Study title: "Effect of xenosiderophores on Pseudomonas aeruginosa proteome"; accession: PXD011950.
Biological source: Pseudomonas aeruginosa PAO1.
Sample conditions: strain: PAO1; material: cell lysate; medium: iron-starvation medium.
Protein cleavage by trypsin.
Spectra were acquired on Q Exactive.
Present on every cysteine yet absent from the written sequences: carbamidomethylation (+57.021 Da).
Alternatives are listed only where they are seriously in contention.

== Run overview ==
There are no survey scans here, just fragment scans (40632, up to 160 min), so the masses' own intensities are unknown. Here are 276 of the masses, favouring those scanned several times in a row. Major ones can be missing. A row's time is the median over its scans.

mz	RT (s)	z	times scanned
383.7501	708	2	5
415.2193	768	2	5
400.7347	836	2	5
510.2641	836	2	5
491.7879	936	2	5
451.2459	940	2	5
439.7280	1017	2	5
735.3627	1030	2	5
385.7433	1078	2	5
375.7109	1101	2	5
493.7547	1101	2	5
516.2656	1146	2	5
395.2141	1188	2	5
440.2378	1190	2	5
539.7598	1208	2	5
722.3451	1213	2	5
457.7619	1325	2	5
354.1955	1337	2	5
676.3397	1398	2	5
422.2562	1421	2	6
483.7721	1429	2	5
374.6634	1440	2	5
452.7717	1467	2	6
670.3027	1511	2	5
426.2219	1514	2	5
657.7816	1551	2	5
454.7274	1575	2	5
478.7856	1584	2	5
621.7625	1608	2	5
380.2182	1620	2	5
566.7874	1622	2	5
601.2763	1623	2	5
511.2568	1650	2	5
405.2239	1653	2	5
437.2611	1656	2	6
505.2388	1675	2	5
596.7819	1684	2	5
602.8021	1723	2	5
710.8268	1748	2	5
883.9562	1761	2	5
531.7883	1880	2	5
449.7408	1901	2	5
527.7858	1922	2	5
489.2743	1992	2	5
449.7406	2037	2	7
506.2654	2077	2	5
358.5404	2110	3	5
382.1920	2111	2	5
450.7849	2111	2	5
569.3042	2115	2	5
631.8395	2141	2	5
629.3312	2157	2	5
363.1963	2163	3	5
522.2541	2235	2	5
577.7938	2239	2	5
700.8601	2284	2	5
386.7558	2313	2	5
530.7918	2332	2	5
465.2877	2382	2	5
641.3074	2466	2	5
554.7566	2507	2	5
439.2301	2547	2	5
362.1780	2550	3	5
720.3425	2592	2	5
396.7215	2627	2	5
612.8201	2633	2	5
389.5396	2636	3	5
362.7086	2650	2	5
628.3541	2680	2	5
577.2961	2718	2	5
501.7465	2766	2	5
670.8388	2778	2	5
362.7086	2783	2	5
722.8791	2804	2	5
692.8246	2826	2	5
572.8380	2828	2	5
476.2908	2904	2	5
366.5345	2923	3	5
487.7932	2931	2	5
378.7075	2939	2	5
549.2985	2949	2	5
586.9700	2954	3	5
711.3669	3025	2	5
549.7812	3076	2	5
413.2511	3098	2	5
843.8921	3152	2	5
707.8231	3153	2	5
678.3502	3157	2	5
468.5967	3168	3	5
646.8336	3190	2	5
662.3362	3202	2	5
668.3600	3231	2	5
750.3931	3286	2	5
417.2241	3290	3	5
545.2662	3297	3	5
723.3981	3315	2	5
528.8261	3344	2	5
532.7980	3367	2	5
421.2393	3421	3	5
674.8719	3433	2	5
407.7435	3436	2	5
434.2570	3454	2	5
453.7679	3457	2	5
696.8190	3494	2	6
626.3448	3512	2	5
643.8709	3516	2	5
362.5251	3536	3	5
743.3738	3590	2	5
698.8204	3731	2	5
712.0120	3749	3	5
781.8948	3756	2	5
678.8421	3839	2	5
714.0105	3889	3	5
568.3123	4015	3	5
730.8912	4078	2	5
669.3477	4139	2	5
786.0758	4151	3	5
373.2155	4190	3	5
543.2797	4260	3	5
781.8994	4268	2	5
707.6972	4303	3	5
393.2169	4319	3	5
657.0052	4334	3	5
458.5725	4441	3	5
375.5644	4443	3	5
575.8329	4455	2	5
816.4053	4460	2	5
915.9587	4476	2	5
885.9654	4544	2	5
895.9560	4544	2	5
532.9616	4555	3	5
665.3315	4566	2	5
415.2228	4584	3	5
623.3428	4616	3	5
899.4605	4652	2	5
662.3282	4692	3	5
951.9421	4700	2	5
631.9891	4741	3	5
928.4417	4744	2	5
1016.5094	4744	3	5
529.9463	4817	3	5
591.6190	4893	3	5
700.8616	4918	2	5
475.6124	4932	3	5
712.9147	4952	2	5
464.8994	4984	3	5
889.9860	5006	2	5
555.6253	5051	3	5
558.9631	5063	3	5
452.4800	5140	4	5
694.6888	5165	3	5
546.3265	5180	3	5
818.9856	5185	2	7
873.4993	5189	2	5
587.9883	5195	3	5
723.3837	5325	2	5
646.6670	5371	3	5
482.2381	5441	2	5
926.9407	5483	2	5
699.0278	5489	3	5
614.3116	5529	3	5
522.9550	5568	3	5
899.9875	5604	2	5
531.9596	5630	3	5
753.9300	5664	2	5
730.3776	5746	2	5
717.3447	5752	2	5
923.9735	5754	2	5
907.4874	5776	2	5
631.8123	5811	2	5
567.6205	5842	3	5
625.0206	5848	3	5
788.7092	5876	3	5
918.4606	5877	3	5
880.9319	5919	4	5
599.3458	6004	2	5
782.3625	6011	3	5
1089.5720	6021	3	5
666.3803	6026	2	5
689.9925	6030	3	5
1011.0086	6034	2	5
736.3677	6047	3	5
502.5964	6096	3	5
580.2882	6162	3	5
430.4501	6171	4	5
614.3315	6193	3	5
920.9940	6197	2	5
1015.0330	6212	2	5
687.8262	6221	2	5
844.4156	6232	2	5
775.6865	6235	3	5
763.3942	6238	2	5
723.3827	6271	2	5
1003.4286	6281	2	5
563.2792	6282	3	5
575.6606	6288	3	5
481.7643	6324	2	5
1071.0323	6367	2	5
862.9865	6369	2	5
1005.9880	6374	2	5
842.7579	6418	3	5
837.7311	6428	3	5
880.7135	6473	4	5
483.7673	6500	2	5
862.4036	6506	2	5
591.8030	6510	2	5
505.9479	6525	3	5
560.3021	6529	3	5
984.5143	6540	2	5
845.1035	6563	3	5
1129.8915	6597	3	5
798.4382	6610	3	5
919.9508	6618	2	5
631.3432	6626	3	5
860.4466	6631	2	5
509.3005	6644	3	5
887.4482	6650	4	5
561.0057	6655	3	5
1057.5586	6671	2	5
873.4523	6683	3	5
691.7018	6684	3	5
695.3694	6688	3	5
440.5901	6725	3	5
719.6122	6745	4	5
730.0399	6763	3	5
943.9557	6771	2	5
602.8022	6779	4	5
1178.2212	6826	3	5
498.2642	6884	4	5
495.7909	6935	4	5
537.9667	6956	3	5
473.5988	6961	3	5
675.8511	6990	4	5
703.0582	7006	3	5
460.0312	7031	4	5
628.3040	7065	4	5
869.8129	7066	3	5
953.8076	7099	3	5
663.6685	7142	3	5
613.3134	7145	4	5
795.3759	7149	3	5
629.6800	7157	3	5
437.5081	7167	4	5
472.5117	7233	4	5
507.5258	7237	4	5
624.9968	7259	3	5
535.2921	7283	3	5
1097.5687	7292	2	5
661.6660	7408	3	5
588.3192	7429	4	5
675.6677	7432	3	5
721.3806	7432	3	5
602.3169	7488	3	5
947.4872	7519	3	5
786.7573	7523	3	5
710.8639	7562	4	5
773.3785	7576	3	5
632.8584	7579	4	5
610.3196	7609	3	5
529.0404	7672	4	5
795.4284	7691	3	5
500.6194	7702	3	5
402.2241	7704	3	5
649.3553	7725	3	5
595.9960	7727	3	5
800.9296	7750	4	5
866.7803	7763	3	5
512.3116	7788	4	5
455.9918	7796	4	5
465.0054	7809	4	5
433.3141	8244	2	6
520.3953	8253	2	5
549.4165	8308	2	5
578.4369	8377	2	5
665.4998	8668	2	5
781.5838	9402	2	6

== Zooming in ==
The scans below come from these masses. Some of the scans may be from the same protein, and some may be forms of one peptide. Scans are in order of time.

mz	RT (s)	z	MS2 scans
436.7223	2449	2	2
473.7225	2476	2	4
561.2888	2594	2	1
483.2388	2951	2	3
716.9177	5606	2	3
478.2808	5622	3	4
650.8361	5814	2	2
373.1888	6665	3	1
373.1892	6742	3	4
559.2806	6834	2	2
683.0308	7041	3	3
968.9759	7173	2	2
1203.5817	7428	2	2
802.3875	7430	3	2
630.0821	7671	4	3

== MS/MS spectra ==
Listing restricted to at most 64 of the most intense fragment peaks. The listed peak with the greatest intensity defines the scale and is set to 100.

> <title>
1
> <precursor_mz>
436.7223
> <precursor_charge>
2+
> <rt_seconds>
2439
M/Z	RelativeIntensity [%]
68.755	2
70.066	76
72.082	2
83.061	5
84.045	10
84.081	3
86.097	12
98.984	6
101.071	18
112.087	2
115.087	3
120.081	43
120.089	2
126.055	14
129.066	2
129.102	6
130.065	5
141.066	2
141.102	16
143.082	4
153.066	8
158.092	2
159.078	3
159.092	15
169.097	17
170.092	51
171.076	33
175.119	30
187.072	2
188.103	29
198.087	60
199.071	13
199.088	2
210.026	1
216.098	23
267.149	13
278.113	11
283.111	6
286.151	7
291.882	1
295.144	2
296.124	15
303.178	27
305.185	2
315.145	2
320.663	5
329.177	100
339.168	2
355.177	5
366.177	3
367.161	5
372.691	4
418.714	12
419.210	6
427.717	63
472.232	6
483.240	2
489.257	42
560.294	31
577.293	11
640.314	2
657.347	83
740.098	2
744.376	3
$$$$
Top candidate: QSPAWQR 99%
From: Pyochelin synthetase PchF (pchF, Q9HWG4)
Matched peaks:
| m/z | ion |
|---|---|
| 70.07 | P immonium |
| 84.05 | Q-NH3 immonium |
| 101.07 | a1 |
| 112.09 | R-NH3 immonium |
| 141.10 | int. PA-CO |
| 158.09 | y1-NH3 |
| 159.09 | W immonium |
| 169.10 | int. PA |
| 175.12 | y1 |
| 188.10 | a2 |
| 198.09 | b2-H2O |
| 199.07 | b2-NH3 |
| 199.09 | b2-H2O isotope |
| 216.10 | b2 |
| 286.15 | y2-NH3 |
| 295.14 | b3-H2O |
| 296.12 | b3-NH3 |
| 303.18 | y2 |
| 315.15 | int. WQ |
| 320.66 | y5-NH3++ |
| 329.18 | y5++ |
| 355.18 | int. PAW |
| 366.18 | b4-H2O |
| 367.16 | b4-NH3 |
| 372.69 | y6++ |
| 427.72 | precursor-H2O++ |
| 472.23 | y3-NH3 |
| 489.26 | y3 |
| 560.29 | y4 |
| 640.31 | y5-NH3 |
| 657.35 | y5 |
| 744.38 | y6 |

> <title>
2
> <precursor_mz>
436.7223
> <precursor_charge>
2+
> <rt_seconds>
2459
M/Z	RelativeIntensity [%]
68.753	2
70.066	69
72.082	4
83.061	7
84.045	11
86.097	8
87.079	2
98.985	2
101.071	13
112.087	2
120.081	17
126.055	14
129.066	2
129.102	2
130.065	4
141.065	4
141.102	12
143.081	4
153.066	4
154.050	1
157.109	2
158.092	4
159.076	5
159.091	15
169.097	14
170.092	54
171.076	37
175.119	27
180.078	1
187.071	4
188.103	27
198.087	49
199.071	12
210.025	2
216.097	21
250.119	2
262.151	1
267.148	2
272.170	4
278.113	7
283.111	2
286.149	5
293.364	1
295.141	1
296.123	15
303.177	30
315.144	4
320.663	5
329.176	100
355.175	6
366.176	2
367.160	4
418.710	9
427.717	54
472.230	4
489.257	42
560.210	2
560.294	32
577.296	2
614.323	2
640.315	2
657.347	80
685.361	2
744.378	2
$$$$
Same precursor as scan 1 and at about the same time. The peaks in common include scan 1's b2, y1, y2, y3, y4, y5, y5++ and y6.
Top candidate: QSPAWQR 99%
From: Pyochelin synthetase PchF (pchF, Q9HWG4)
Matched peaks:
| m/z | ion |
|---|---|
| 70.07 | P immonium |
| 84.05 | Q-NH3 immonium |
| 101.07 | a1 |
| 112.09 | R-NH3 immonium |
| 141.10 | int. PA-CO |
| 157.11 | y1-H2O |
| 158.09 | y1-NH3 |
| 159.09 | W immonium |
| 169.10 | int. PA |
| 175.12 | y1 |
| 188.10 | a2 |
| 198.09 | b2-H2O |
| 199.07 | b2-NH3 |
| 216.10 | b2 |
| 286.15 | y2-NH3 |
| 295.14 | b3-H2O |
| 296.12 | b3-NH3 |
| 303.18 | y2 |
| 315.14 | int. WQ |
| 320.66 | y5-NH3++ |
| 329.18 | y5++ |
| 355.18 | int. PAW |
| 366.18 | b4-H2O |
| 367.16 | b4-NH3 |
| 427.72 | precursor-H2O++ |
| 472.23 | y3-NH3 |
| 489.26 | y3 |
| 560.29 | y4 |
| 640.32 | y5-NH3 |
| 657.35 | y5 |
| 744.38 | y6 |

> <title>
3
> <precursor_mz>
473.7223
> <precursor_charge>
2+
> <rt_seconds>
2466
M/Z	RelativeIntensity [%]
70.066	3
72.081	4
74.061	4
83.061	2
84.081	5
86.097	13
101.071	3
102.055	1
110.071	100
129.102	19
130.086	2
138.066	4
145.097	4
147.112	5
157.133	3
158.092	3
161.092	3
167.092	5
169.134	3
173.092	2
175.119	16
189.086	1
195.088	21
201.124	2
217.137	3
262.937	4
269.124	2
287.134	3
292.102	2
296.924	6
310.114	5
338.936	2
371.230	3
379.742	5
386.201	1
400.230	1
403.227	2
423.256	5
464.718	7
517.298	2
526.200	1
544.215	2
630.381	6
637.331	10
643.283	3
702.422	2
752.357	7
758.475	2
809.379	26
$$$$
Top candidate: HGDSFVER 99%
From: Pyochelin synthetase PchF (pchF, Q9HWG4)
Matched peaks:
| m/z | ion |
|---|---|
| 72.08 | V immonium |
| 102.06 | E immonium |
| 110.07 | H immonium |
| 158.09 | y1-NH3 |
| 167.09 | a2 |
| 175.12 | y1 |
| 195.09 | b2 |
| 287.13 | y2-NH3 |
| 292.10 | b3-H2O |
| 310.11 | b3 |
| 386.20 | y3-NH3 |
| 403.23 | y3 |
| 464.72 | precursor-H2O++ |
| 526.20 | b5-H2O |
| 544.22 | b5 |
| 637.33 | y5 |
| 643.28 | b6 |
| 752.36 | y6 |
| 809.38 | y7 |

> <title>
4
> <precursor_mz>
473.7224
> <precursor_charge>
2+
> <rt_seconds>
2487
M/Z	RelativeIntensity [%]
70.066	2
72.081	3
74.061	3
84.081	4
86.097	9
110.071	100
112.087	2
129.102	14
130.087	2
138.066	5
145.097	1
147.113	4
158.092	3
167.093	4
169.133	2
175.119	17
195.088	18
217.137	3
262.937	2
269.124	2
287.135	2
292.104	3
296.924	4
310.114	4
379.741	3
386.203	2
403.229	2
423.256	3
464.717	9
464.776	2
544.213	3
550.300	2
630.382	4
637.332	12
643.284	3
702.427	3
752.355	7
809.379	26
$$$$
Same precursor as scan 3 and at about the same time. Shared peaks include that scan's b3, b5, b6, y1, y3, y5, y6 and y7.
Top candidate: HGDSFVER 99%
From: Pyochelin synthetase PchF (pchF, Q9HWG4)
Matched peaks:
| m/z | ion |
|---|---|
| 72.08 | V immonium |
| 110.07 | H immonium |
| 112.09 | R-NH3 immonium |
| 158.09 | y1-NH3 |
| 167.09 | a2 |
| 175.12 | y1 |
| 195.09 | b2 |
| 287.14 | y2-NH3 |
| 292.10 | b3-H2O |
| 310.11 | b3 |
| 386.20 | y3-NH3 |
| 403.23 | y3 |
| 464.72 | precursor-H2O++ |
| 544.21 | b5 |
| 550.30 | y4 |
| 637.33 | y5 |
| 643.28 | b6 |
| 752.36 | y6 |
| 809.38 | y7 |

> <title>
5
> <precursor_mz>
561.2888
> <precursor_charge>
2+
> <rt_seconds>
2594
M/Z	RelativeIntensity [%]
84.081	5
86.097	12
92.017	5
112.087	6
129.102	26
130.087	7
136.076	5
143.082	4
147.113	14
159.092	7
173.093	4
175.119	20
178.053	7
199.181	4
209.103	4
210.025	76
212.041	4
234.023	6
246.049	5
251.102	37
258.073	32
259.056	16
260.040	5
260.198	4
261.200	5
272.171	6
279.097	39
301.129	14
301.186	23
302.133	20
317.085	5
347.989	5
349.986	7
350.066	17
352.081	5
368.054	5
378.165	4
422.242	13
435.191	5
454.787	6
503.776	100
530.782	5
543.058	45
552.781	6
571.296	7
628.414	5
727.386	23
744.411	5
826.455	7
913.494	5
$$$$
Top candidate: DYVGVEQRR 90%
From: Pyochelin synthetase PchF (pchF, Q9HWG4)
Matched peaks:
| m/z | ion |
|---|---|
| 112.09 | R-NH3 immonium |
| 136.08 | Y immonium |
| 175.12 | y1 |
| 251.10 | a2 |
| 279.10 | b2 |
| 378.17 | b3 |
| 422.24 | y7++ |
| 435.19 | b4 |
| 503.78 | y8++ |
| 552.78 | precursor-NH3++ |
| 571.30 | y4-NH3 |
| 727.39 | y6-NH3 |
| 744.41 | y6 |
| 826.46 | y7-NH3 |

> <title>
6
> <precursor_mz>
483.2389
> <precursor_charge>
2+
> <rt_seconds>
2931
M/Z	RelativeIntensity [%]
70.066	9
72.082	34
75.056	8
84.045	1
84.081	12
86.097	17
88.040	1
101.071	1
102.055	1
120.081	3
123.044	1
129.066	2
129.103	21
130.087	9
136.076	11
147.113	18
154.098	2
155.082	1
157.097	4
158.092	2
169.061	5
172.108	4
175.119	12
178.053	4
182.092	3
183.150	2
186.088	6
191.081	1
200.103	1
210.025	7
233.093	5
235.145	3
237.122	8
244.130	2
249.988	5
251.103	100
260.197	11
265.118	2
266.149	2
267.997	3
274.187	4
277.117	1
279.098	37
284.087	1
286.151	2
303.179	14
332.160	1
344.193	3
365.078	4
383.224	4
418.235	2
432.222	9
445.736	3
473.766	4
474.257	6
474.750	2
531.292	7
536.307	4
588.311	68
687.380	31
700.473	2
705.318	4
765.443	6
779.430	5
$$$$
Against scan 5, the neutral mass is about 156.10 Da lighter. The peaks in common include scan 5's b2 and y1. Shifted by that mass, divided by the ion's charge: that scan's y6 to 588.31 (y5 here), y7++ to 344.19 (y6++ here).
Top candidate: DYVGVEQR 99%
From: Pyochelin synthetase PchF (pchF, Q9HWG4)
Matched peaks:
| m/z | ion |
|---|---|
| 72.08 | V immonium |
| 84.05 | E-H2O immonium |
| 88.04 | a1 |
| 101.07 | Q immonium |
| 102.06 | E immonium |
| 129.10 | int. VG-CO |
| 136.08 | Y immonium |
| 157.10 | int. VG |
| 158.09 | y1-NH3 |
| 175.12 | y1 |
| 251.10 | a2 |
| 266.15 | y4++ |
| 279.10 | b2 |
| 286.15 | y2-NH3 |
| 303.18 | y2 |
| 344.19 | y6++ |
| 432.22 | y3 |
| 531.29 | y4 |
| 588.31 | y5 |
| 687.38 | y6 |

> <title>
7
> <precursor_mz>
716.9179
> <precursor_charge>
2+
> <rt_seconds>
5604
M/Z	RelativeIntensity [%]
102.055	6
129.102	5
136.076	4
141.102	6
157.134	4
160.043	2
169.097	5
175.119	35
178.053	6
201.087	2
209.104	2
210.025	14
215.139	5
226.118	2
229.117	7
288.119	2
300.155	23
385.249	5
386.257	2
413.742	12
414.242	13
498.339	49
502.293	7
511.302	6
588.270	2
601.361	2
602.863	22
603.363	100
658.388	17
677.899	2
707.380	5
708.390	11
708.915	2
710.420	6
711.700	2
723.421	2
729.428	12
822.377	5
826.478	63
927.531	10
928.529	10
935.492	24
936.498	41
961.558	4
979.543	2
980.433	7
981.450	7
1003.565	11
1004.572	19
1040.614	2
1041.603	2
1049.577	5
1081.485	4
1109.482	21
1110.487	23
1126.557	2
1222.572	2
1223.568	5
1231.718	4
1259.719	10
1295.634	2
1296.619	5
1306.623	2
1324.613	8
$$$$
Top candidate: LDALPGRPDLPLR 99%
From: Pyochelin synthetase PchF (pchF, Q9HWG4)
Matched peaks:
| m/z | ion |
|---|---|
| 175.12 | y1 |
| 229.12 | b2 |
| 300.16 | b3 |
| 385.25 | y3 |
| 498.34 | y4 |
| 502.29 | y9-NH3++ |
| 602.86 | y11++ |
| 710.42 | y6 |
| 723.42 | b7 |
| 935.49 | b9 |
| 1003.57 | y9-NH3 |
Probable co-eluting peptide: GSTADRYASAELTPAGVEVVR (3+), giving b6 588.27, y6 658.39, y7 729.43, b8 822.38, y8 826.48, y9 927.53, y10 1040.61, b11 1109.48, b12 1222.57

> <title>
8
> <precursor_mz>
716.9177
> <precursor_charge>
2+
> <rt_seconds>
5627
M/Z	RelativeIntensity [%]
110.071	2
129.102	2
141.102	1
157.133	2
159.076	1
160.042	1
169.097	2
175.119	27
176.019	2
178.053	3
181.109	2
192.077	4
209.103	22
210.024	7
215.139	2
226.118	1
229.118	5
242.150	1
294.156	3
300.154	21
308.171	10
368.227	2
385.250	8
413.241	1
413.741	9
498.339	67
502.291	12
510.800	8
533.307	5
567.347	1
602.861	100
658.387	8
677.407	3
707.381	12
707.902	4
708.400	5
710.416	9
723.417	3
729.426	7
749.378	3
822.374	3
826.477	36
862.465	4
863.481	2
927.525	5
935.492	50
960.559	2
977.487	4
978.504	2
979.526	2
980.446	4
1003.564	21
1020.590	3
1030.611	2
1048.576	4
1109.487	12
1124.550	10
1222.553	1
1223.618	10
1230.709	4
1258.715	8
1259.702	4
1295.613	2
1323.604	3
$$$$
Same precursor as scan 7 and at about the same time. The peaks in common include scan 7's b2, b3, b7, b9, y1, y4, y6 and y11++.
Top candidate: LDALPGRPDLPLR 99%
From: Pyochelin synthetase PchF (pchF, Q9HWG4)
Matched peaks:
| m/z | ion |
|---|---|
| 175.12 | y1 |
| 229.12 | b2 |
| 300.15 | b3 |
| 368.23 | y3-NH3 |
| 413.24 | b4 |
| 498.34 | y4 |
| 502.29 | y9-NH3++ |
| 510.80 | y9++ |
| 567.35 | y10++ |
| 602.86 | y11++ |
| 708.40 | precursor-NH3++ |
| 710.42 | y6 |
| 723.42 | b7 |
| 935.49 | b9 |
| 1003.56 | y9-NH3 |
| 1020.59 | y9 |
| 1048.58 | b10 |
| 1258.72 | b12 |

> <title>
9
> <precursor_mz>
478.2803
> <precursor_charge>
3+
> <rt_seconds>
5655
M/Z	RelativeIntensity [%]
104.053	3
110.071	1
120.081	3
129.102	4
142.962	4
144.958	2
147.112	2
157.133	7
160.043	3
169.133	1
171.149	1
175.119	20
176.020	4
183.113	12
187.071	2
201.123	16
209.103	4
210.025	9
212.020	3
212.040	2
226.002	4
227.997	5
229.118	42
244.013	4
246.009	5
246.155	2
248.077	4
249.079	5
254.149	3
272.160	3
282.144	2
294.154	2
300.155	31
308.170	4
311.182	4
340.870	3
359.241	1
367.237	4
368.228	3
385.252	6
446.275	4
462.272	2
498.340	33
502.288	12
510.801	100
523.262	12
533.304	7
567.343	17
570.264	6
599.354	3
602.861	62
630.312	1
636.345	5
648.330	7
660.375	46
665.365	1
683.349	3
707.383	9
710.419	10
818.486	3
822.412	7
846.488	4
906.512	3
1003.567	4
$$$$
The same neutral mass as scan 8, in a different charge state and at about the same time. Shared peaks include scan 8's b2, b3, y1, y4, y6, y9++, y10++ and y11++.
Top candidate: LDALPGRPDLPLR 99%
From: Pyochelin synthetase PchF (pchF, Q9HWG4)
Matched peaks:
| m/z | ion |
|---|---|
| 175.12 | y1 |
| 187.07 | int. DA |
| 201.12 | a2 |
| 229.12 | b2 |
| 272.16 | a3 |
| 282.14 | b3-H2O |
| 300.16 | b3 |
| 311.18 | int. PGR |
| 368.23 | y3-NH3 |
| 385.25 | y3 |
| 462.27 | y8++ |
| 498.34 | y4 |
| 502.29 | y9-NH3++ |
| 510.80 | y9++ |
| 523.26 | int. PGRPD |
| 567.34 | y10++ |
| 602.86 | y11++ |
| 636.35 | int. PGRPDL |
| 660.38 | y12++ |
| 710.42 | y6 |
| 906.51 | y8-NH3 |
| 1003.57 | y9-NH3 |

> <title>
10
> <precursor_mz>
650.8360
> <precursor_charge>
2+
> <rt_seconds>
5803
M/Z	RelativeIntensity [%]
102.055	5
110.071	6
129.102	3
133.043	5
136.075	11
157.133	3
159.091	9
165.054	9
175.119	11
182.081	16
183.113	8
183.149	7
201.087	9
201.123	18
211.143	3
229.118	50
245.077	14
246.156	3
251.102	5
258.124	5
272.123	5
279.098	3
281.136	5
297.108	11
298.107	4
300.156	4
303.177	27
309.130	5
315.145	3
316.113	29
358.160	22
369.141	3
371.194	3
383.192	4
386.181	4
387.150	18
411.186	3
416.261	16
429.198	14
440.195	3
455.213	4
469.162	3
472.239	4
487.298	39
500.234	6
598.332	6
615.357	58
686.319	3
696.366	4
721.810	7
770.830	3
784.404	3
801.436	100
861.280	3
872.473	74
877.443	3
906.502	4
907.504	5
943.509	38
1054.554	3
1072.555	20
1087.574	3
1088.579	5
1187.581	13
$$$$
Top candidate: LDEAAWQALGAR 99%
From: Pyochelin synthetase PchF (pchF, Q9HWG4)
Matched peaks:
| m/z | ion |
|---|---|
| 102.06 | E immonium |
| 159.09 | W immonium |
| 175.12 | y1 |
| 201.09 | int. EA |
| 201.12 | a2 |
| 229.12 | b2 |
| 245.08 | int. DE |
| 246.16 | y2 |
| 258.12 | int. AW |
| 272.12 | int. EAA |
| 303.18 | y3 |
| 315.15 | int. WQ |
| 316.11 | int. DEA |
| 358.16 | b3 |
| 386.18 | int. AWQ |
| 387.15 | int. DEAA |
| 411.19 | b4-H2O |
| 416.26 | y4 |
| 429.20 | b4 |
| 472.24 | a5 |
| 487.30 | y5 |
| 500.23 | b5 |
| 598.33 | y6-NH3 |
| 615.36 | y6 |
| 686.32 | b6 |
| 784.40 | y7-NH3 |
| 801.44 | y7 |
| 872.47 | y8 |
| 943.51 | y9 |
| 1072.56 | y10 |
| 1187.58 | y11 |
Probable co-eluting peptide: GGGHCMTCPIVRDPIDY (3+), giving y1 182.08, y2 297.11, b4 309.13, b5 469.16, b8 861.28, y7 877.44, y9 1087.57

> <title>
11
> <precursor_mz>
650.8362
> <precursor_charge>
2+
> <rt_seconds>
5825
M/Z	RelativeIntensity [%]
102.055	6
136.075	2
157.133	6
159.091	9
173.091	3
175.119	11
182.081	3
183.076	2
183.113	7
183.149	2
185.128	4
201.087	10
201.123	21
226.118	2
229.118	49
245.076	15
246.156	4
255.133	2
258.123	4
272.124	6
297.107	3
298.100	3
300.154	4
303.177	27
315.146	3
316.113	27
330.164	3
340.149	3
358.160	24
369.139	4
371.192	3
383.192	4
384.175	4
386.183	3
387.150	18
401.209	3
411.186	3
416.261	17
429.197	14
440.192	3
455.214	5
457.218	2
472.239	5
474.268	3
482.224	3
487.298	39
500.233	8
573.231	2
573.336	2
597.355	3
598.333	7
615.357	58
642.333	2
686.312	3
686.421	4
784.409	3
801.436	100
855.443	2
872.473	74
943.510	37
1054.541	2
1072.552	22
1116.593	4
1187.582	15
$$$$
The same precursor as scan 10 and at about the same time. Shared peaks include that scan's y4, y5, y6, y7, y8, y9, y10 and y11.
Top candidate: LDEAAWQALGAR 99%
From: Pyochelin synthetase PchF (pchF, Q9HWG4)
Matched peaks:
| m/z | ion |
|---|---|
| 102.06 | E immonium |
| 159.09 | W immonium |
| 173.09 | int. EA-CO |
| 175.12 | y1 |
| 183.08 | int. EA-H2O |
| 201.09 | int. EA |
| 201.12 | a2 |
| 229.12 | b2 |
| 245.08 | int. DE |
| 246.16 | y2 |
| 258.12 | int. AW |
| 272.12 | int. EAA |
| 298.10 | int. DEA-H2O |
| 303.18 | y3 |
| 315.15 | int. WQ |
| 316.11 | int. DEA |
| 330.16 | a3 |
| 340.15 | b3-H2O |
| 358.16 | b3 |
| 386.18 | int. AWQ |
| 387.15 | int. DEAA |
| 411.19 | b4-H2O |
| 416.26 | y4 |
| 429.20 | b4 |
| 457.22 | int. AAWQ |
| 472.24 | a5 |
| 482.22 | b5-H2O |
| 487.30 | y5 |
| 500.23 | b5 |
| 598.33 | y6-NH3 |
| 615.36 | y6 |
| 686.31 | b6 |
| 784.41 | y7-NH3 |
| 801.44 | y7 |
| 855.44 | y8-NH3 |
| 872.47 | y8 |
| 943.51 | y9 |
| 1054.54 | y10-H2O |
| 1072.55 | y10 |
| 1187.58 | y11 |
Probable co-eluting peptide: LASDEVLVGLER (2+), giving b2 185.13, y4 474.27, y5 573.34, y6 686.42, y10 1116.59

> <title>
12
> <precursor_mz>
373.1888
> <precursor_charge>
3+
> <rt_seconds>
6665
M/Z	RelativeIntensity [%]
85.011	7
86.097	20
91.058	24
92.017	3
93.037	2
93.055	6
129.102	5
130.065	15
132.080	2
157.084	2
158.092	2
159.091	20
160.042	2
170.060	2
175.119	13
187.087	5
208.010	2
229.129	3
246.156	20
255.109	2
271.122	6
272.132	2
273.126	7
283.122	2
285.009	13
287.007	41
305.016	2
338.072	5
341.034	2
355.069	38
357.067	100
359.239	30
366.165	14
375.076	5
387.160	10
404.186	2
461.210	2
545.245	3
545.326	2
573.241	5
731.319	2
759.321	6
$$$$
Top candidate: DRDWWLAR 99%
From: Pyochelin synthetase PchF (pchF, Q9HWG4)
Matched peaks:
| m/z | ion |
|---|---|
| 86.10 | L/I immonium |
| 158.09 | y1-NH3 |
| 159.09 | W immonium |
| 175.12 | y1 |
| 229.13 | y2-NH3 |
| 246.16 | y2 |
| 255.11 | b2-NH3 |
| 272.13 | b2 |
| 359.24 | y3 |
| 387.16 | b3 |
| 545.25 | a4 |
| 545.33 | y4 |
| 573.24 | b4 |
| 731.32 | a5 |
| 759.32 | b5 |

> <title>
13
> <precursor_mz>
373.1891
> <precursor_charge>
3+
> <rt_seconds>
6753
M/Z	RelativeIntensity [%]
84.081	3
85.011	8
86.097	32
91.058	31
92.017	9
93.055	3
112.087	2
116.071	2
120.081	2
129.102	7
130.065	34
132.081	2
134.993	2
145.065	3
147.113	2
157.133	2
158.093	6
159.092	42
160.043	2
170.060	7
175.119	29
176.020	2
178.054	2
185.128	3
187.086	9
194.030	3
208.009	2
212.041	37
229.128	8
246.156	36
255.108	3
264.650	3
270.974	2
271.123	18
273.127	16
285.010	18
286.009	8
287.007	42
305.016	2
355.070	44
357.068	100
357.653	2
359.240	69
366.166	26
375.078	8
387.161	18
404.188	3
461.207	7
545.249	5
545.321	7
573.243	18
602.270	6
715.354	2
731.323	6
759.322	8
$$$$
Same precursor as scan 12. Shared peaks include scan 12's b3, b4, b5, y1, y2, y3 and y4.
Top candidate: DRDWWLAR 99%
From: Pyochelin synthetase PchF (pchF, Q9HWG4)
Matched peaks:
| m/z | ion |
|---|---|
| 86.10 | L/I immonium |
| 112.09 | R-NH3 immonium |
| 158.09 | y1-NH3 |
| 159.09 | W immonium |
| 175.12 | y1 |
| 229.13 | y2-NH3 |
| 246.16 | y2 |
| 255.11 | b2-NH3 |
| 264.65 | y4-NH3++ |
| 359.24 | y3 |
| 387.16 | b3 |
| 545.25 | a4 |
| 545.32 | y4 |
| 573.24 | b4 |
| 731.32 | a5 |
| 759.32 | b5 |

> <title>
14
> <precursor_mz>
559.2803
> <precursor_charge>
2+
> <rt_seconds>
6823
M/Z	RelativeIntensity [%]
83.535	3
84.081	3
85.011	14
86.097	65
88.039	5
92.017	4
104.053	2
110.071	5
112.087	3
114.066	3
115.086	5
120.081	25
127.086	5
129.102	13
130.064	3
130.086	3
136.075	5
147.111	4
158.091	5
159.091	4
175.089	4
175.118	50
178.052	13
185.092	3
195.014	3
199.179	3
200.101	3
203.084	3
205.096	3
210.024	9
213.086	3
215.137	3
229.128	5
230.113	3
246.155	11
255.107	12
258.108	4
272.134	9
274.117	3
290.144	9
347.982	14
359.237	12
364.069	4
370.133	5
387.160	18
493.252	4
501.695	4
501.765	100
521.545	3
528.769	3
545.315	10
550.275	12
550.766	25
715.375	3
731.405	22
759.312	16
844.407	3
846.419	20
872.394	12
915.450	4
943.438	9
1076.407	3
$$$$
Same neutral mass as scan 13, in a different charge state. Shared peaks include that scan's b3, b5, y1, y2, y3 and y4.
Top candidate: DRDWWLAR 99%
From: Pyochelin synthetase PchF (pchF, Q9HWG4)
Matched peaks:
| m/z | ion |
|---|---|
| 86.10 | L/I immonium |
| 88.04 | a1 |
| 112.09 | R-NH3 immonium |
| 158.09 | y1-NH3 |
| 159.09 | W immonium |
| 175.12 | y1 |
| 229.13 | y2-NH3 |
| 246.16 | y2 |
| 255.11 | b2-NH3 |
| 272.13 | b2 |
| 359.24 | y3 |
| 370.13 | b3-NH3 |
| 387.16 | b3 |
| 493.25 | y7-NH3++ |
| 501.77 | y7++ |
| 545.32 | y4 |
| 550.28 | precursor-H2O++ |
| 550.77 | precursor-NH3++ |
| 731.41 | y5 |
| 759.31 | b5 |
| 844.41 | a6 |
| 846.42 | y6 |
| 872.39 | b6 |
| 943.44 | b7 |

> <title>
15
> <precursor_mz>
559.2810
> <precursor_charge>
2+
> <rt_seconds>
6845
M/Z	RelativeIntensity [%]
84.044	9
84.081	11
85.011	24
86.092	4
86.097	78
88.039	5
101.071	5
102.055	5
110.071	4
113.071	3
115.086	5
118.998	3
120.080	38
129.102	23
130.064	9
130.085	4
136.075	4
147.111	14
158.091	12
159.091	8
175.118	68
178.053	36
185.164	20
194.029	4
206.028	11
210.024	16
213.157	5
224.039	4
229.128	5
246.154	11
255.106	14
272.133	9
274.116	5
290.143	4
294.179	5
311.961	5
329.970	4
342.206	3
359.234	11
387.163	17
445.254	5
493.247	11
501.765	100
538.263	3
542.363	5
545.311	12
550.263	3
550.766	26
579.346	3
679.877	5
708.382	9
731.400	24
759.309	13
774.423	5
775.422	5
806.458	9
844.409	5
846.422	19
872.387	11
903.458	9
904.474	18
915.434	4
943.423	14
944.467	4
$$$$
The same precursor as scan 14 and at about the same time. Recurring here: scan 14's b7, y1, y2, y3, y4, y5, y6 and y7++.
Top candidate: DRDWWLAR 99%
From: Pyochelin synthetase PchF (pchF, Q9HWG4)
Matched peaks:
| m/z | ion |
|---|---|
| 86.10 | L/I immonium |
| 88.04 | a1 |
| 158.09 | y1-NH3 |
| 159.09 | W immonium |
| 175.12 | y1 |
| 229.13 | y2-NH3 |
| 246.15 | y2 |
| 255.11 | b2-NH3 |
| 272.13 | b2 |
| 342.21 | y3-NH3 |
| 359.23 | y3 |
| 387.16 | b3 |
| 493.25 | y7-NH3++ |
| 501.77 | y7++ |
| 545.31 | y4 |
| 550.26 | precursor-H2O++ |
| 550.77 | precursor-NH3++ |
| 731.40 | y5 |
| 759.31 | b5 |
| 844.41 | a6 |
| 846.42 | y6 |
| 872.39 | b6 |
| 915.43 | a7 |
| 943.42 | b7 |

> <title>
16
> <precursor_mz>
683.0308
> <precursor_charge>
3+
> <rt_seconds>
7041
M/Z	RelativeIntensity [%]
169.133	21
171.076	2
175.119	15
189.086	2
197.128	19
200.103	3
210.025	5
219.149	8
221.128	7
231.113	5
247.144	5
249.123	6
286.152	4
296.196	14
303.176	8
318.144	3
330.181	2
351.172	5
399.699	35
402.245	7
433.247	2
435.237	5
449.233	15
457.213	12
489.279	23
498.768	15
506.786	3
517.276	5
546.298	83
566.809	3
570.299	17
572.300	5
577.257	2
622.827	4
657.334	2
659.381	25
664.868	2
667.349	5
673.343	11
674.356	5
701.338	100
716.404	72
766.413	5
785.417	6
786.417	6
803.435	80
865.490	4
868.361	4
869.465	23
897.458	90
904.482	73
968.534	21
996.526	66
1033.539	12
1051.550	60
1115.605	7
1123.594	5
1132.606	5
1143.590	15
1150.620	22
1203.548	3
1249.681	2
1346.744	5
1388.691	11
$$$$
Top candidate: GRGADLMPVVFTSGIGSVQR 99%
From: Pyochelin synthetase PchF (pchF, Q9HWG4)
Matched peaks:
| m/z | ion |
|---|---|
| 169.13 | int. PV-CO |
| 171.08 | int. TS-H2O |
| 175.12 | y1 |
| 189.09 | int. TS |
| 197.13 | int. PV |
| 219.15 | int. VF-CO |
| 221.13 | int. FT-CO |
| 231.11 | int. FT-H2O |
| 247.14 | int. VF |
| 249.12 | int. FT |
| 286.15 | y2-NH3 |
| 296.20 | int. PVV |
| 303.18 | y2 |
| 351.17 | b7++ |
| 399.70 | b8++ |
| 402.25 | y3 |
| 449.23 | b9++ |
| 457.21 | b5 |
| 489.28 | y4 |
| 498.77 | b10++ |
| 517.28 | y10-H2O++ |
| 546.30 | y5 |
| 566.81 | y11-H2O++ |
| 570.30 | b6 |
| 572.30 | b11++ |
| 622.83 | b12++ |
| 657.33 | b13-H2O++ |
| 659.38 | y6 |
| 664.87 | y13-H2O++ |
| 673.34 | a7 |
| 701.34 | b7 |
| 716.40 | y7 |
| 803.44 | y8 |
| 869.47 | a9 |
| 897.46 | b9 |
| 904.48 | y9 |
| 968.53 | a10 |
| 996.53 | b10 |
| 1033.54 | y10-H2O |
| 1051.55 | y10 |
| 1115.61 | a11 |
| 1132.61 | y11-H2O |
| 1143.59 | b11 |
| 1150.62 | y11 |
| 1249.68 | y12 |
| 1346.74 | y13 |
| 1388.69 | b14 |

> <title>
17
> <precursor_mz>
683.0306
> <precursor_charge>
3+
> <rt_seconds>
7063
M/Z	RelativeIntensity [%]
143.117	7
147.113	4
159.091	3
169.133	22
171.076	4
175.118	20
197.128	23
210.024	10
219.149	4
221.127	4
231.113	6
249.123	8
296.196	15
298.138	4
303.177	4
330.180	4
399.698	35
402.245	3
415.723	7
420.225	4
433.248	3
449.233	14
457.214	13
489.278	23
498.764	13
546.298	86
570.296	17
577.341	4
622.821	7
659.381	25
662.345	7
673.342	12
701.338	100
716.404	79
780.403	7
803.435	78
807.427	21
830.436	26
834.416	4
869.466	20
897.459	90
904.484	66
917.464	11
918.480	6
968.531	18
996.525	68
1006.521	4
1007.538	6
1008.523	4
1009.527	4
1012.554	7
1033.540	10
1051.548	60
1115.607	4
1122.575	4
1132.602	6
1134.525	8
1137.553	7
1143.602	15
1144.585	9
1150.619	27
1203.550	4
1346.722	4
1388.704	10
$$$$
The same precursor as scan 16 and at about the same time. Recurring here: that scan's y4, y5, y6, y7, y8, y9, y10 and y11.
Top candidate: GRGADLMPVVFTSGIGSVQR 99%
From: Pyochelin synthetase PchF (pchF, Q9HWG4)
Matched peaks:
| m/z | ion |
|---|---|
| 169.13 | int. PV-CO |
| 175.12 | y1 |
| 197.13 | int. PV |
| 221.13 | int. FT-CO |
| 231.11 | int. FT-H2O |
| 249.12 | int. FT |
| 296.20 | int. PVV |
| 303.18 | y2 |
| 399.70 | b8++ |
| 402.25 | y3 |
| 449.23 | b9++ |
| 457.21 | b5 |
| 489.28 | y4 |
| 498.76 | b10++ |
| 546.30 | y5 |
| 570.30 | b6 |
| 622.82 | b12++ |
| 659.38 | y6 |
| 673.34 | a7 |
| 701.34 | b7 |
| 716.40 | y7 |
| 803.44 | y8 |
| 869.47 | a9 |
| 897.46 | b9 |
| 904.48 | y9 |
| 968.53 | a10 |
| 996.53 | b10 |
| 1033.54 | y10-H2O |
| 1051.55 | y10 |
| 1132.60 | y11-H2O |
| 1143.60 | b11 |
| 1150.62 | y11 |
| 1388.70 | b14 |

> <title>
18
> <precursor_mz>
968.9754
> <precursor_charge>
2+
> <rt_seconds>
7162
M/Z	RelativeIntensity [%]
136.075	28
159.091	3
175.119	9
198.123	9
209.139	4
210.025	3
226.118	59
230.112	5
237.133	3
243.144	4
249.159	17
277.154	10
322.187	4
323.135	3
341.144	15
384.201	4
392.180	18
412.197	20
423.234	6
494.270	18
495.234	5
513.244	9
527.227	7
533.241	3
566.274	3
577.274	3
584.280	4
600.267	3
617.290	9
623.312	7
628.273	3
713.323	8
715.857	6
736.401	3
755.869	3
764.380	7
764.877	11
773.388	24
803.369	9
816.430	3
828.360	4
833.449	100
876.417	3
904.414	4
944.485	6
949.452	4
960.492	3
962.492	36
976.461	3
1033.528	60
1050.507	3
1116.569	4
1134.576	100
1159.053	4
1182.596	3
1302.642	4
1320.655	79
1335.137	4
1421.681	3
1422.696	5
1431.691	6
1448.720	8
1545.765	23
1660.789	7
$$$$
Top candidate: YLDPQWTAEPLEATFR 99%
From: Pyochelin synthetase PchF (pchF, Q9HWG4)
Matched peaks:
| m/z | ion |
|---|---|
| 136.08 | Y immonium |
| 159.09 | W immonium |
| 175.12 | y1 |
| 198.12 | int. PQ-CO |
| 226.12 | int. PQ |
| 249.16 | a2 |
| 277.15 | b2 |
| 322.19 | y2 |
| 341.14 | int. DPQ |
| 392.18 | b3 |
| 412.20 | int. PQW |
| 423.23 | y3 |
| 494.27 | y4 |
| 513.24 | int. PQWT |
| 527.23 | int. DPQW |
| 584.28 | int. PQWTA |
| 600.27 | b5-NH3 |
| 617.29 | b5 |
| 623.31 | y5 |
| 713.32 | int. PQWTAE |
| 715.86 | y12-H2O++ |
| 736.40 | y6 |
| 764.38 | y13-H2O++ |
| 764.88 | y13-NH3++ |
| 773.39 | y13++ |
| 803.37 | b6 |
| 816.43 | y7-NH3 |
| 833.45 | y7 |
| 876.42 | a7 |
| 904.41 | b7 |
| 944.49 | y8-H2O |
| 962.49 | y8 |
| 1033.53 | y9 |
| 1116.57 | y10-H2O |
| 1134.58 | y10 |
| 1302.64 | y11-H2O |
| 1320.66 | y11 |
| 1431.69 | y12-NH3 |
| 1448.72 | y12 |
| 1545.77 | y13 |
| 1660.79 | y14 |

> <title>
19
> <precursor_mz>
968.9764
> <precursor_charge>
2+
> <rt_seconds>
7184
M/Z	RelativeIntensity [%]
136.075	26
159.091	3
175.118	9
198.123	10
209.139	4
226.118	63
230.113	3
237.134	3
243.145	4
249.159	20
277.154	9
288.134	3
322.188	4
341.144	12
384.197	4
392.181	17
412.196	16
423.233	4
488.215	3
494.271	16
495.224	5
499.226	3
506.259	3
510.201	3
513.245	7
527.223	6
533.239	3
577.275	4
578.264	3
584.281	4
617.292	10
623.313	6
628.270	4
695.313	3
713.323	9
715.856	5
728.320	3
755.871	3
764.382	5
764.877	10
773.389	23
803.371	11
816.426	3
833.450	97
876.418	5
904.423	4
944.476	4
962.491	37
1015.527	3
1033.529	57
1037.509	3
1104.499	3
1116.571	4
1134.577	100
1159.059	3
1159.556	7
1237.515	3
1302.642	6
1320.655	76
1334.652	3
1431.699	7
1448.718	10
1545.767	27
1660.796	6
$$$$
The same precursor as scan 18 and at about the same time. Recurring here: scan 18's y8, y9, y10, y11, y12, y13, y13++ and y14.
Top candidate: YLDPQWTAEPLEATFR 99%
From: Pyochelin synthetase PchF (pchF, Q9HWG4)
Matched peaks:
| m/z | ion |
|---|---|
| 136.08 | Y immonium |
| 159.09 | W immonium |
| 175.12 | y1 |
| 198.12 | int. PQ-CO |
| 226.12 | int. PQ |
| 249.16 | a2 |
| 277.15 | b2 |
| 288.13 | int. WT |
| 322.19 | y2 |
| 341.14 | int. DPQ |
| 392.18 | b3 |
| 412.20 | int. PQW |
| 423.23 | y3 |
| 488.22 | int. WTAE |
| 494.27 | y4 |
| 513.25 | int. PQWT |
| 527.22 | int. DPQW |
| 584.28 | int. PQWTA |
| 617.29 | b5 |
| 623.31 | y5 |
| 713.32 | int. PQWTAE |
| 715.86 | y12-H2O++ |
| 764.38 | y13-H2O++ |
| 764.88 | y13-NH3++ |
| 773.39 | y13++ |
| 803.37 | b6 |
| 816.43 | y7-NH3 |
| 833.45 | y7 |
| 876.42 | a7 |
| 904.42 | b7 |
| 944.48 | y8-H2O |
| 962.49 | y8 |
| 1015.53 | y9-H2O |
| 1033.53 | y9 |
| 1104.50 | b9 |
| 1116.57 | y10-H2O |
| 1134.58 | y10 |
| 1302.64 | y11-H2O |
| 1320.66 | y11 |
| 1431.70 | y12-NH3 |
| 1448.72 | y12 |
| 1545.77 | y13 |
| 1660.80 | y14 |

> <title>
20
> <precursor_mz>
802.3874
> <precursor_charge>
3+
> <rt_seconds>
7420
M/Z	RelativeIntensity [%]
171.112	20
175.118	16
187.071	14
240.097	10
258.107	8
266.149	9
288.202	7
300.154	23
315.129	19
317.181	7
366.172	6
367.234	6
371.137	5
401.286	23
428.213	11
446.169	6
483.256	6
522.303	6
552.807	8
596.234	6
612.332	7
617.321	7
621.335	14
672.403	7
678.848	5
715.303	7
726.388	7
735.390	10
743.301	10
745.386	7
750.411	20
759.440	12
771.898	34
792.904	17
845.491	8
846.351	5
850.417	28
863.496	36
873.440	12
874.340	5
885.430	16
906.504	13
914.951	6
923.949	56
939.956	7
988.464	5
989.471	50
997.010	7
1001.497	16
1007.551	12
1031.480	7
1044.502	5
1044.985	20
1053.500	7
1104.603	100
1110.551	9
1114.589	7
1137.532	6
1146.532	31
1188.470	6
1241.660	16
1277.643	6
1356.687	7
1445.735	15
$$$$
Top candidate: IGEQMFDDLDHPTFSGVDLLR 50%; or LGEQMFDDLDHPTFSGVDLLR 50%
Mass alone cannot separate the I and L versions.
From: Pyochelin synthetase PchF (pchF, Q9HWG4)
Matched peaks, taking the likeliest candidate:
| m/z | ion |
|---|---|
| 171.11 | b2 |
| 175.12 | y1 |
| 187.07 | int. GE |
| 240.10 | int. EQ-H2O |
| 258.11 | int. EQ |
| 288.20 | y2 |
| 300.15 | b3 |
| 315.13 | int. GEQ |
| 401.29 | y3 |
| 428.21 | b4 |
| 446.17 | int. GEQM |
| 552.81 | y10++ |
| 612.33 | y11-H2O++ |
| 621.34 | y11++ |
| 672.40 | y6 |
| 678.85 | y12++ |
| 726.39 | y13-H2O++ |
| 735.39 | y13++ |
| 759.44 | y7 |
| 792.90 | y14++ |
| 850.42 | y15++ |
| 906.50 | y8 |
| 914.95 | y16-H2O++ |
| 923.95 | y16++ |
| 989.47 | y17++ |
| 1007.55 | y9 |
| 1044.50 | y18-H2O++ |
| 1044.99 | y18-NH3++ |
| 1053.50 | y18++ |
| 1104.60 | y10 |
| 1137.53 | y20-H2O++ |
| 1146.53 | y20++ |
| 1241.66 | y11 |
| 1356.69 | y12 |

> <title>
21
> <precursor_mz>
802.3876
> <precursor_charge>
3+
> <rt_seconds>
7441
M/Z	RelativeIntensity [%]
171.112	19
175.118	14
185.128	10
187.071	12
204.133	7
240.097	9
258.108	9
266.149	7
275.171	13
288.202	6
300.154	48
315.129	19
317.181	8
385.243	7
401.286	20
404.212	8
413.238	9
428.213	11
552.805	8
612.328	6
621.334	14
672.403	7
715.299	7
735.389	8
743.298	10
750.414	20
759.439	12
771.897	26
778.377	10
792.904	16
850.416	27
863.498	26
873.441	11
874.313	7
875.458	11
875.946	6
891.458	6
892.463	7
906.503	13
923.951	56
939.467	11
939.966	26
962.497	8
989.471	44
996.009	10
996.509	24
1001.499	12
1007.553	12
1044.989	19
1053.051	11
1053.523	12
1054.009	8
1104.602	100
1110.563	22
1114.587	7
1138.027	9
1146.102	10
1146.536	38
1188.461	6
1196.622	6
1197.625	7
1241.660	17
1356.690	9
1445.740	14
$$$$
Top candidate: IGEQMFDDLDHPTFSGVDLLR 50%; or LGEQMFDDLDHPTFSGVDLLR 50%
Mass alone cannot separate the I and L versions.
From: Pyochelin synthetase PchF (pchF, Q9HWG4)
Matched peaks, taking the likeliest candidate:
| m/z | ion |
|---|---|
| 171.11 | b2 |
| 175.12 | y1 |
| 187.07 | int. GE |
| 240.10 | int. EQ-H2O |
| 258.11 | int. EQ |
| 288.20 | y2 |
| 300.15 | b3 |
| 315.13 | int. GEQ |
| 401.29 | y3 |
| 428.21 | b4 |
| 552.81 | y10++ |
| 612.33 | y11-H2O++ |
| 621.33 | y11++ |
| 672.40 | y6 |
| 735.39 | y13++ |
| 759.44 | y7 |
| 792.90 | y14++ |
| 850.42 | y15++ |
| 906.50 | y8 |
| 923.95 | y16++ |
| 989.47 | y17++ |
| 1007.55 | y9 |
| 1044.99 | y18-NH3++ |
| 1104.60 | y10 |
| 1138.03 | y20-NH3++ |
| 1146.54 | y20++ |
| 1241.66 | y11 |
| 1356.69 | y12 |
Probable co-eluting peptide: LADLLEAQRGELMALCTLEAGK (3+), giving b2 185.13, y2 204.13, y3 275.17, y4 404.21, b4 413.24, y7 778.38, y8 891.46, y9 962.50, b11 1196.62

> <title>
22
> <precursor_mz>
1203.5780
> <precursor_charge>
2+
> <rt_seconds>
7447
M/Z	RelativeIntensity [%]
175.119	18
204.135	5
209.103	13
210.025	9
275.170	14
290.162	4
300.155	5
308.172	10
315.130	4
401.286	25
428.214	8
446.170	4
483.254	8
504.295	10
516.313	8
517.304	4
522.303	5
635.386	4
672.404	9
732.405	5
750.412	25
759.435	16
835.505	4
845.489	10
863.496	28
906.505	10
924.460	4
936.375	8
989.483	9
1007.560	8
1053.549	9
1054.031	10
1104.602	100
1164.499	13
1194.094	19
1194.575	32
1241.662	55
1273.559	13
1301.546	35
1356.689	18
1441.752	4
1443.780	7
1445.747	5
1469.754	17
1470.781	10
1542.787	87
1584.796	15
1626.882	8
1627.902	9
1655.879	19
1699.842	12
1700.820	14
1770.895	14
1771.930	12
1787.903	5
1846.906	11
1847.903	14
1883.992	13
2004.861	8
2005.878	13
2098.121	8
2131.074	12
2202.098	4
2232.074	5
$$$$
Top candidate: IGEQMFDDLDHPTFSGVDLLR selected as M+1 50%; or LGEQMFDDLDHPTFSGVDLLR selected as M+1 50%
Mass alone cannot separate the I and L versions.
From: Pyochelin synthetase PchF (pchF, Q9HWG4)
Matched peaks, taking the likeliest candidate:
| m/z | ion |
|---|---|
| 175.12 | y1 |
| 300.16 | b3 |
| 315.13 | int. GEQ |
| 401.29 | y3 |
| 428.21 | b4 |
| 446.17 | int. GEQM |
| 516.31 | y4 |
| 672.40 | y6 |
| 759.44 | y7 |
| 906.51 | y8 |
| 936.38 | b8 |
| 1007.56 | y9 |
| 1104.60 | y10 |
| 1241.66 | y11 |
| 1273.56 | a11 |
| 1301.55 | b11 |
| 1356.69 | y12 |
| 1584.80 | y14 |
| 1699.84 | y15 |
| 1846.91 | y16 |
| 1847.90 | y16 isotope |
| 2004.86 | b18 |
| 2005.88 | b18 isotope |

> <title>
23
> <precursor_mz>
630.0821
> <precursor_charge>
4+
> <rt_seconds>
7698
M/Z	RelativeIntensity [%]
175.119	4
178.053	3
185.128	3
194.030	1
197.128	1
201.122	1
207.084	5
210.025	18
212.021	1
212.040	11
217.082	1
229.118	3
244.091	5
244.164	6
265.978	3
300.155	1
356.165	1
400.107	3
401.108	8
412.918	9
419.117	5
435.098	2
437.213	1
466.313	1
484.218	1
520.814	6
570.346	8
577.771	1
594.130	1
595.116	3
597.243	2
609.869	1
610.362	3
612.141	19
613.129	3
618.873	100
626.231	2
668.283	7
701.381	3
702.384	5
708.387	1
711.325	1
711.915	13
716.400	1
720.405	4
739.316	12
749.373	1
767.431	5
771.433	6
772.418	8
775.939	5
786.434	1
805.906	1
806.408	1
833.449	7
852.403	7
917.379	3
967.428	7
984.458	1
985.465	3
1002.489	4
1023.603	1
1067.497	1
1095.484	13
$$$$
Top candidate: LDHACAALDQWPVLRPELSIGR 99%
From: Pyochelin synthetase PchF (pchF, Q9HWG4)
Matched peaks:
| m/z | ion |
|---|---|
| 175.12 | y1 |
| 185.13 | int. AL |
| 197.13 | int. PV |
| 201.12 | a2 |
| 229.12 | b2 |
| 244.09 | int. DQ |
| 300.16 | int. ALD |
| 412.92 | y11+++ |
| 437.21 | b4 |
| 466.31 | int. PVLR |
| 484.22 | b9++ |
| 520.81 | y9++ |
| 570.35 | y10++ |
| 597.24 | b5 |
| 609.87 | y11-H2O++ |
| 610.36 | y11-NH3++ |
| 618.87 | y11++ |
| 668.28 | b6 |
| 711.33 | a7 |
| 711.92 | y12++ |
| 739.32 | b7 |
| 767.43 | y13-NH3++ |
| 771.43 | y7 |
| 775.94 | y13++ |
| 833.45 | y14++ |
| 852.40 | b8 |
| 967.43 | b9 |
| 1067.50 | a10 |
| 1095.48 | b10 |

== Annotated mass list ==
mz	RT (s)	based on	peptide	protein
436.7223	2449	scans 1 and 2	QSPAWQR	pchF
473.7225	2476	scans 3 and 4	HGDSFVER	pchF
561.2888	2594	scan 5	DYVGVEQRR	pchF
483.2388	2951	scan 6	DYVGVEQR	pchF
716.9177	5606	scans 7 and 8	LDALPGRPDLPLR	pchF
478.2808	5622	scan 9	LDALPGRPDLPLR	pchF
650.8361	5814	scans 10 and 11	LDEAAWQALGAR	pchF
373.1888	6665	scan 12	DRDWWLAR	pchF
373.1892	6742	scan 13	DRDWWLAR	pchF
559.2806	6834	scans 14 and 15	DRDWWLAR	pchF
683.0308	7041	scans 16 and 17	GRGADLMPVVFTSGIGSVQR	pchF
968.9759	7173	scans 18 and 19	YLDPQWTAEPLEATFR	pchF
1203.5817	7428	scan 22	IGEQMFDDLDHPTFSGVDLLR selected as M+1 (I or L uncertain)	pchF
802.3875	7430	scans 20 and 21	IGEQMFDDLDHPTFSGVDLLR (I or L uncertain)	pchF
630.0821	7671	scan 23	LDHACAALDQWPVLRPELSIGR	pchF

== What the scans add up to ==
- Scans 1, 2, 3, 4, 5, 6, 7, 8, 9, 10, 11, 12, 13, 14, 15, 16, 17, 18, 19, 20, 21, 22 and 23: 11 peptides of Pyochelin synthetase PchF (pchF, Q9HWG4). These scans cover residues 169-190, 220-244, 246-273, 290-301, 365-372, 376-396 and 403-422 of its 1809 residues.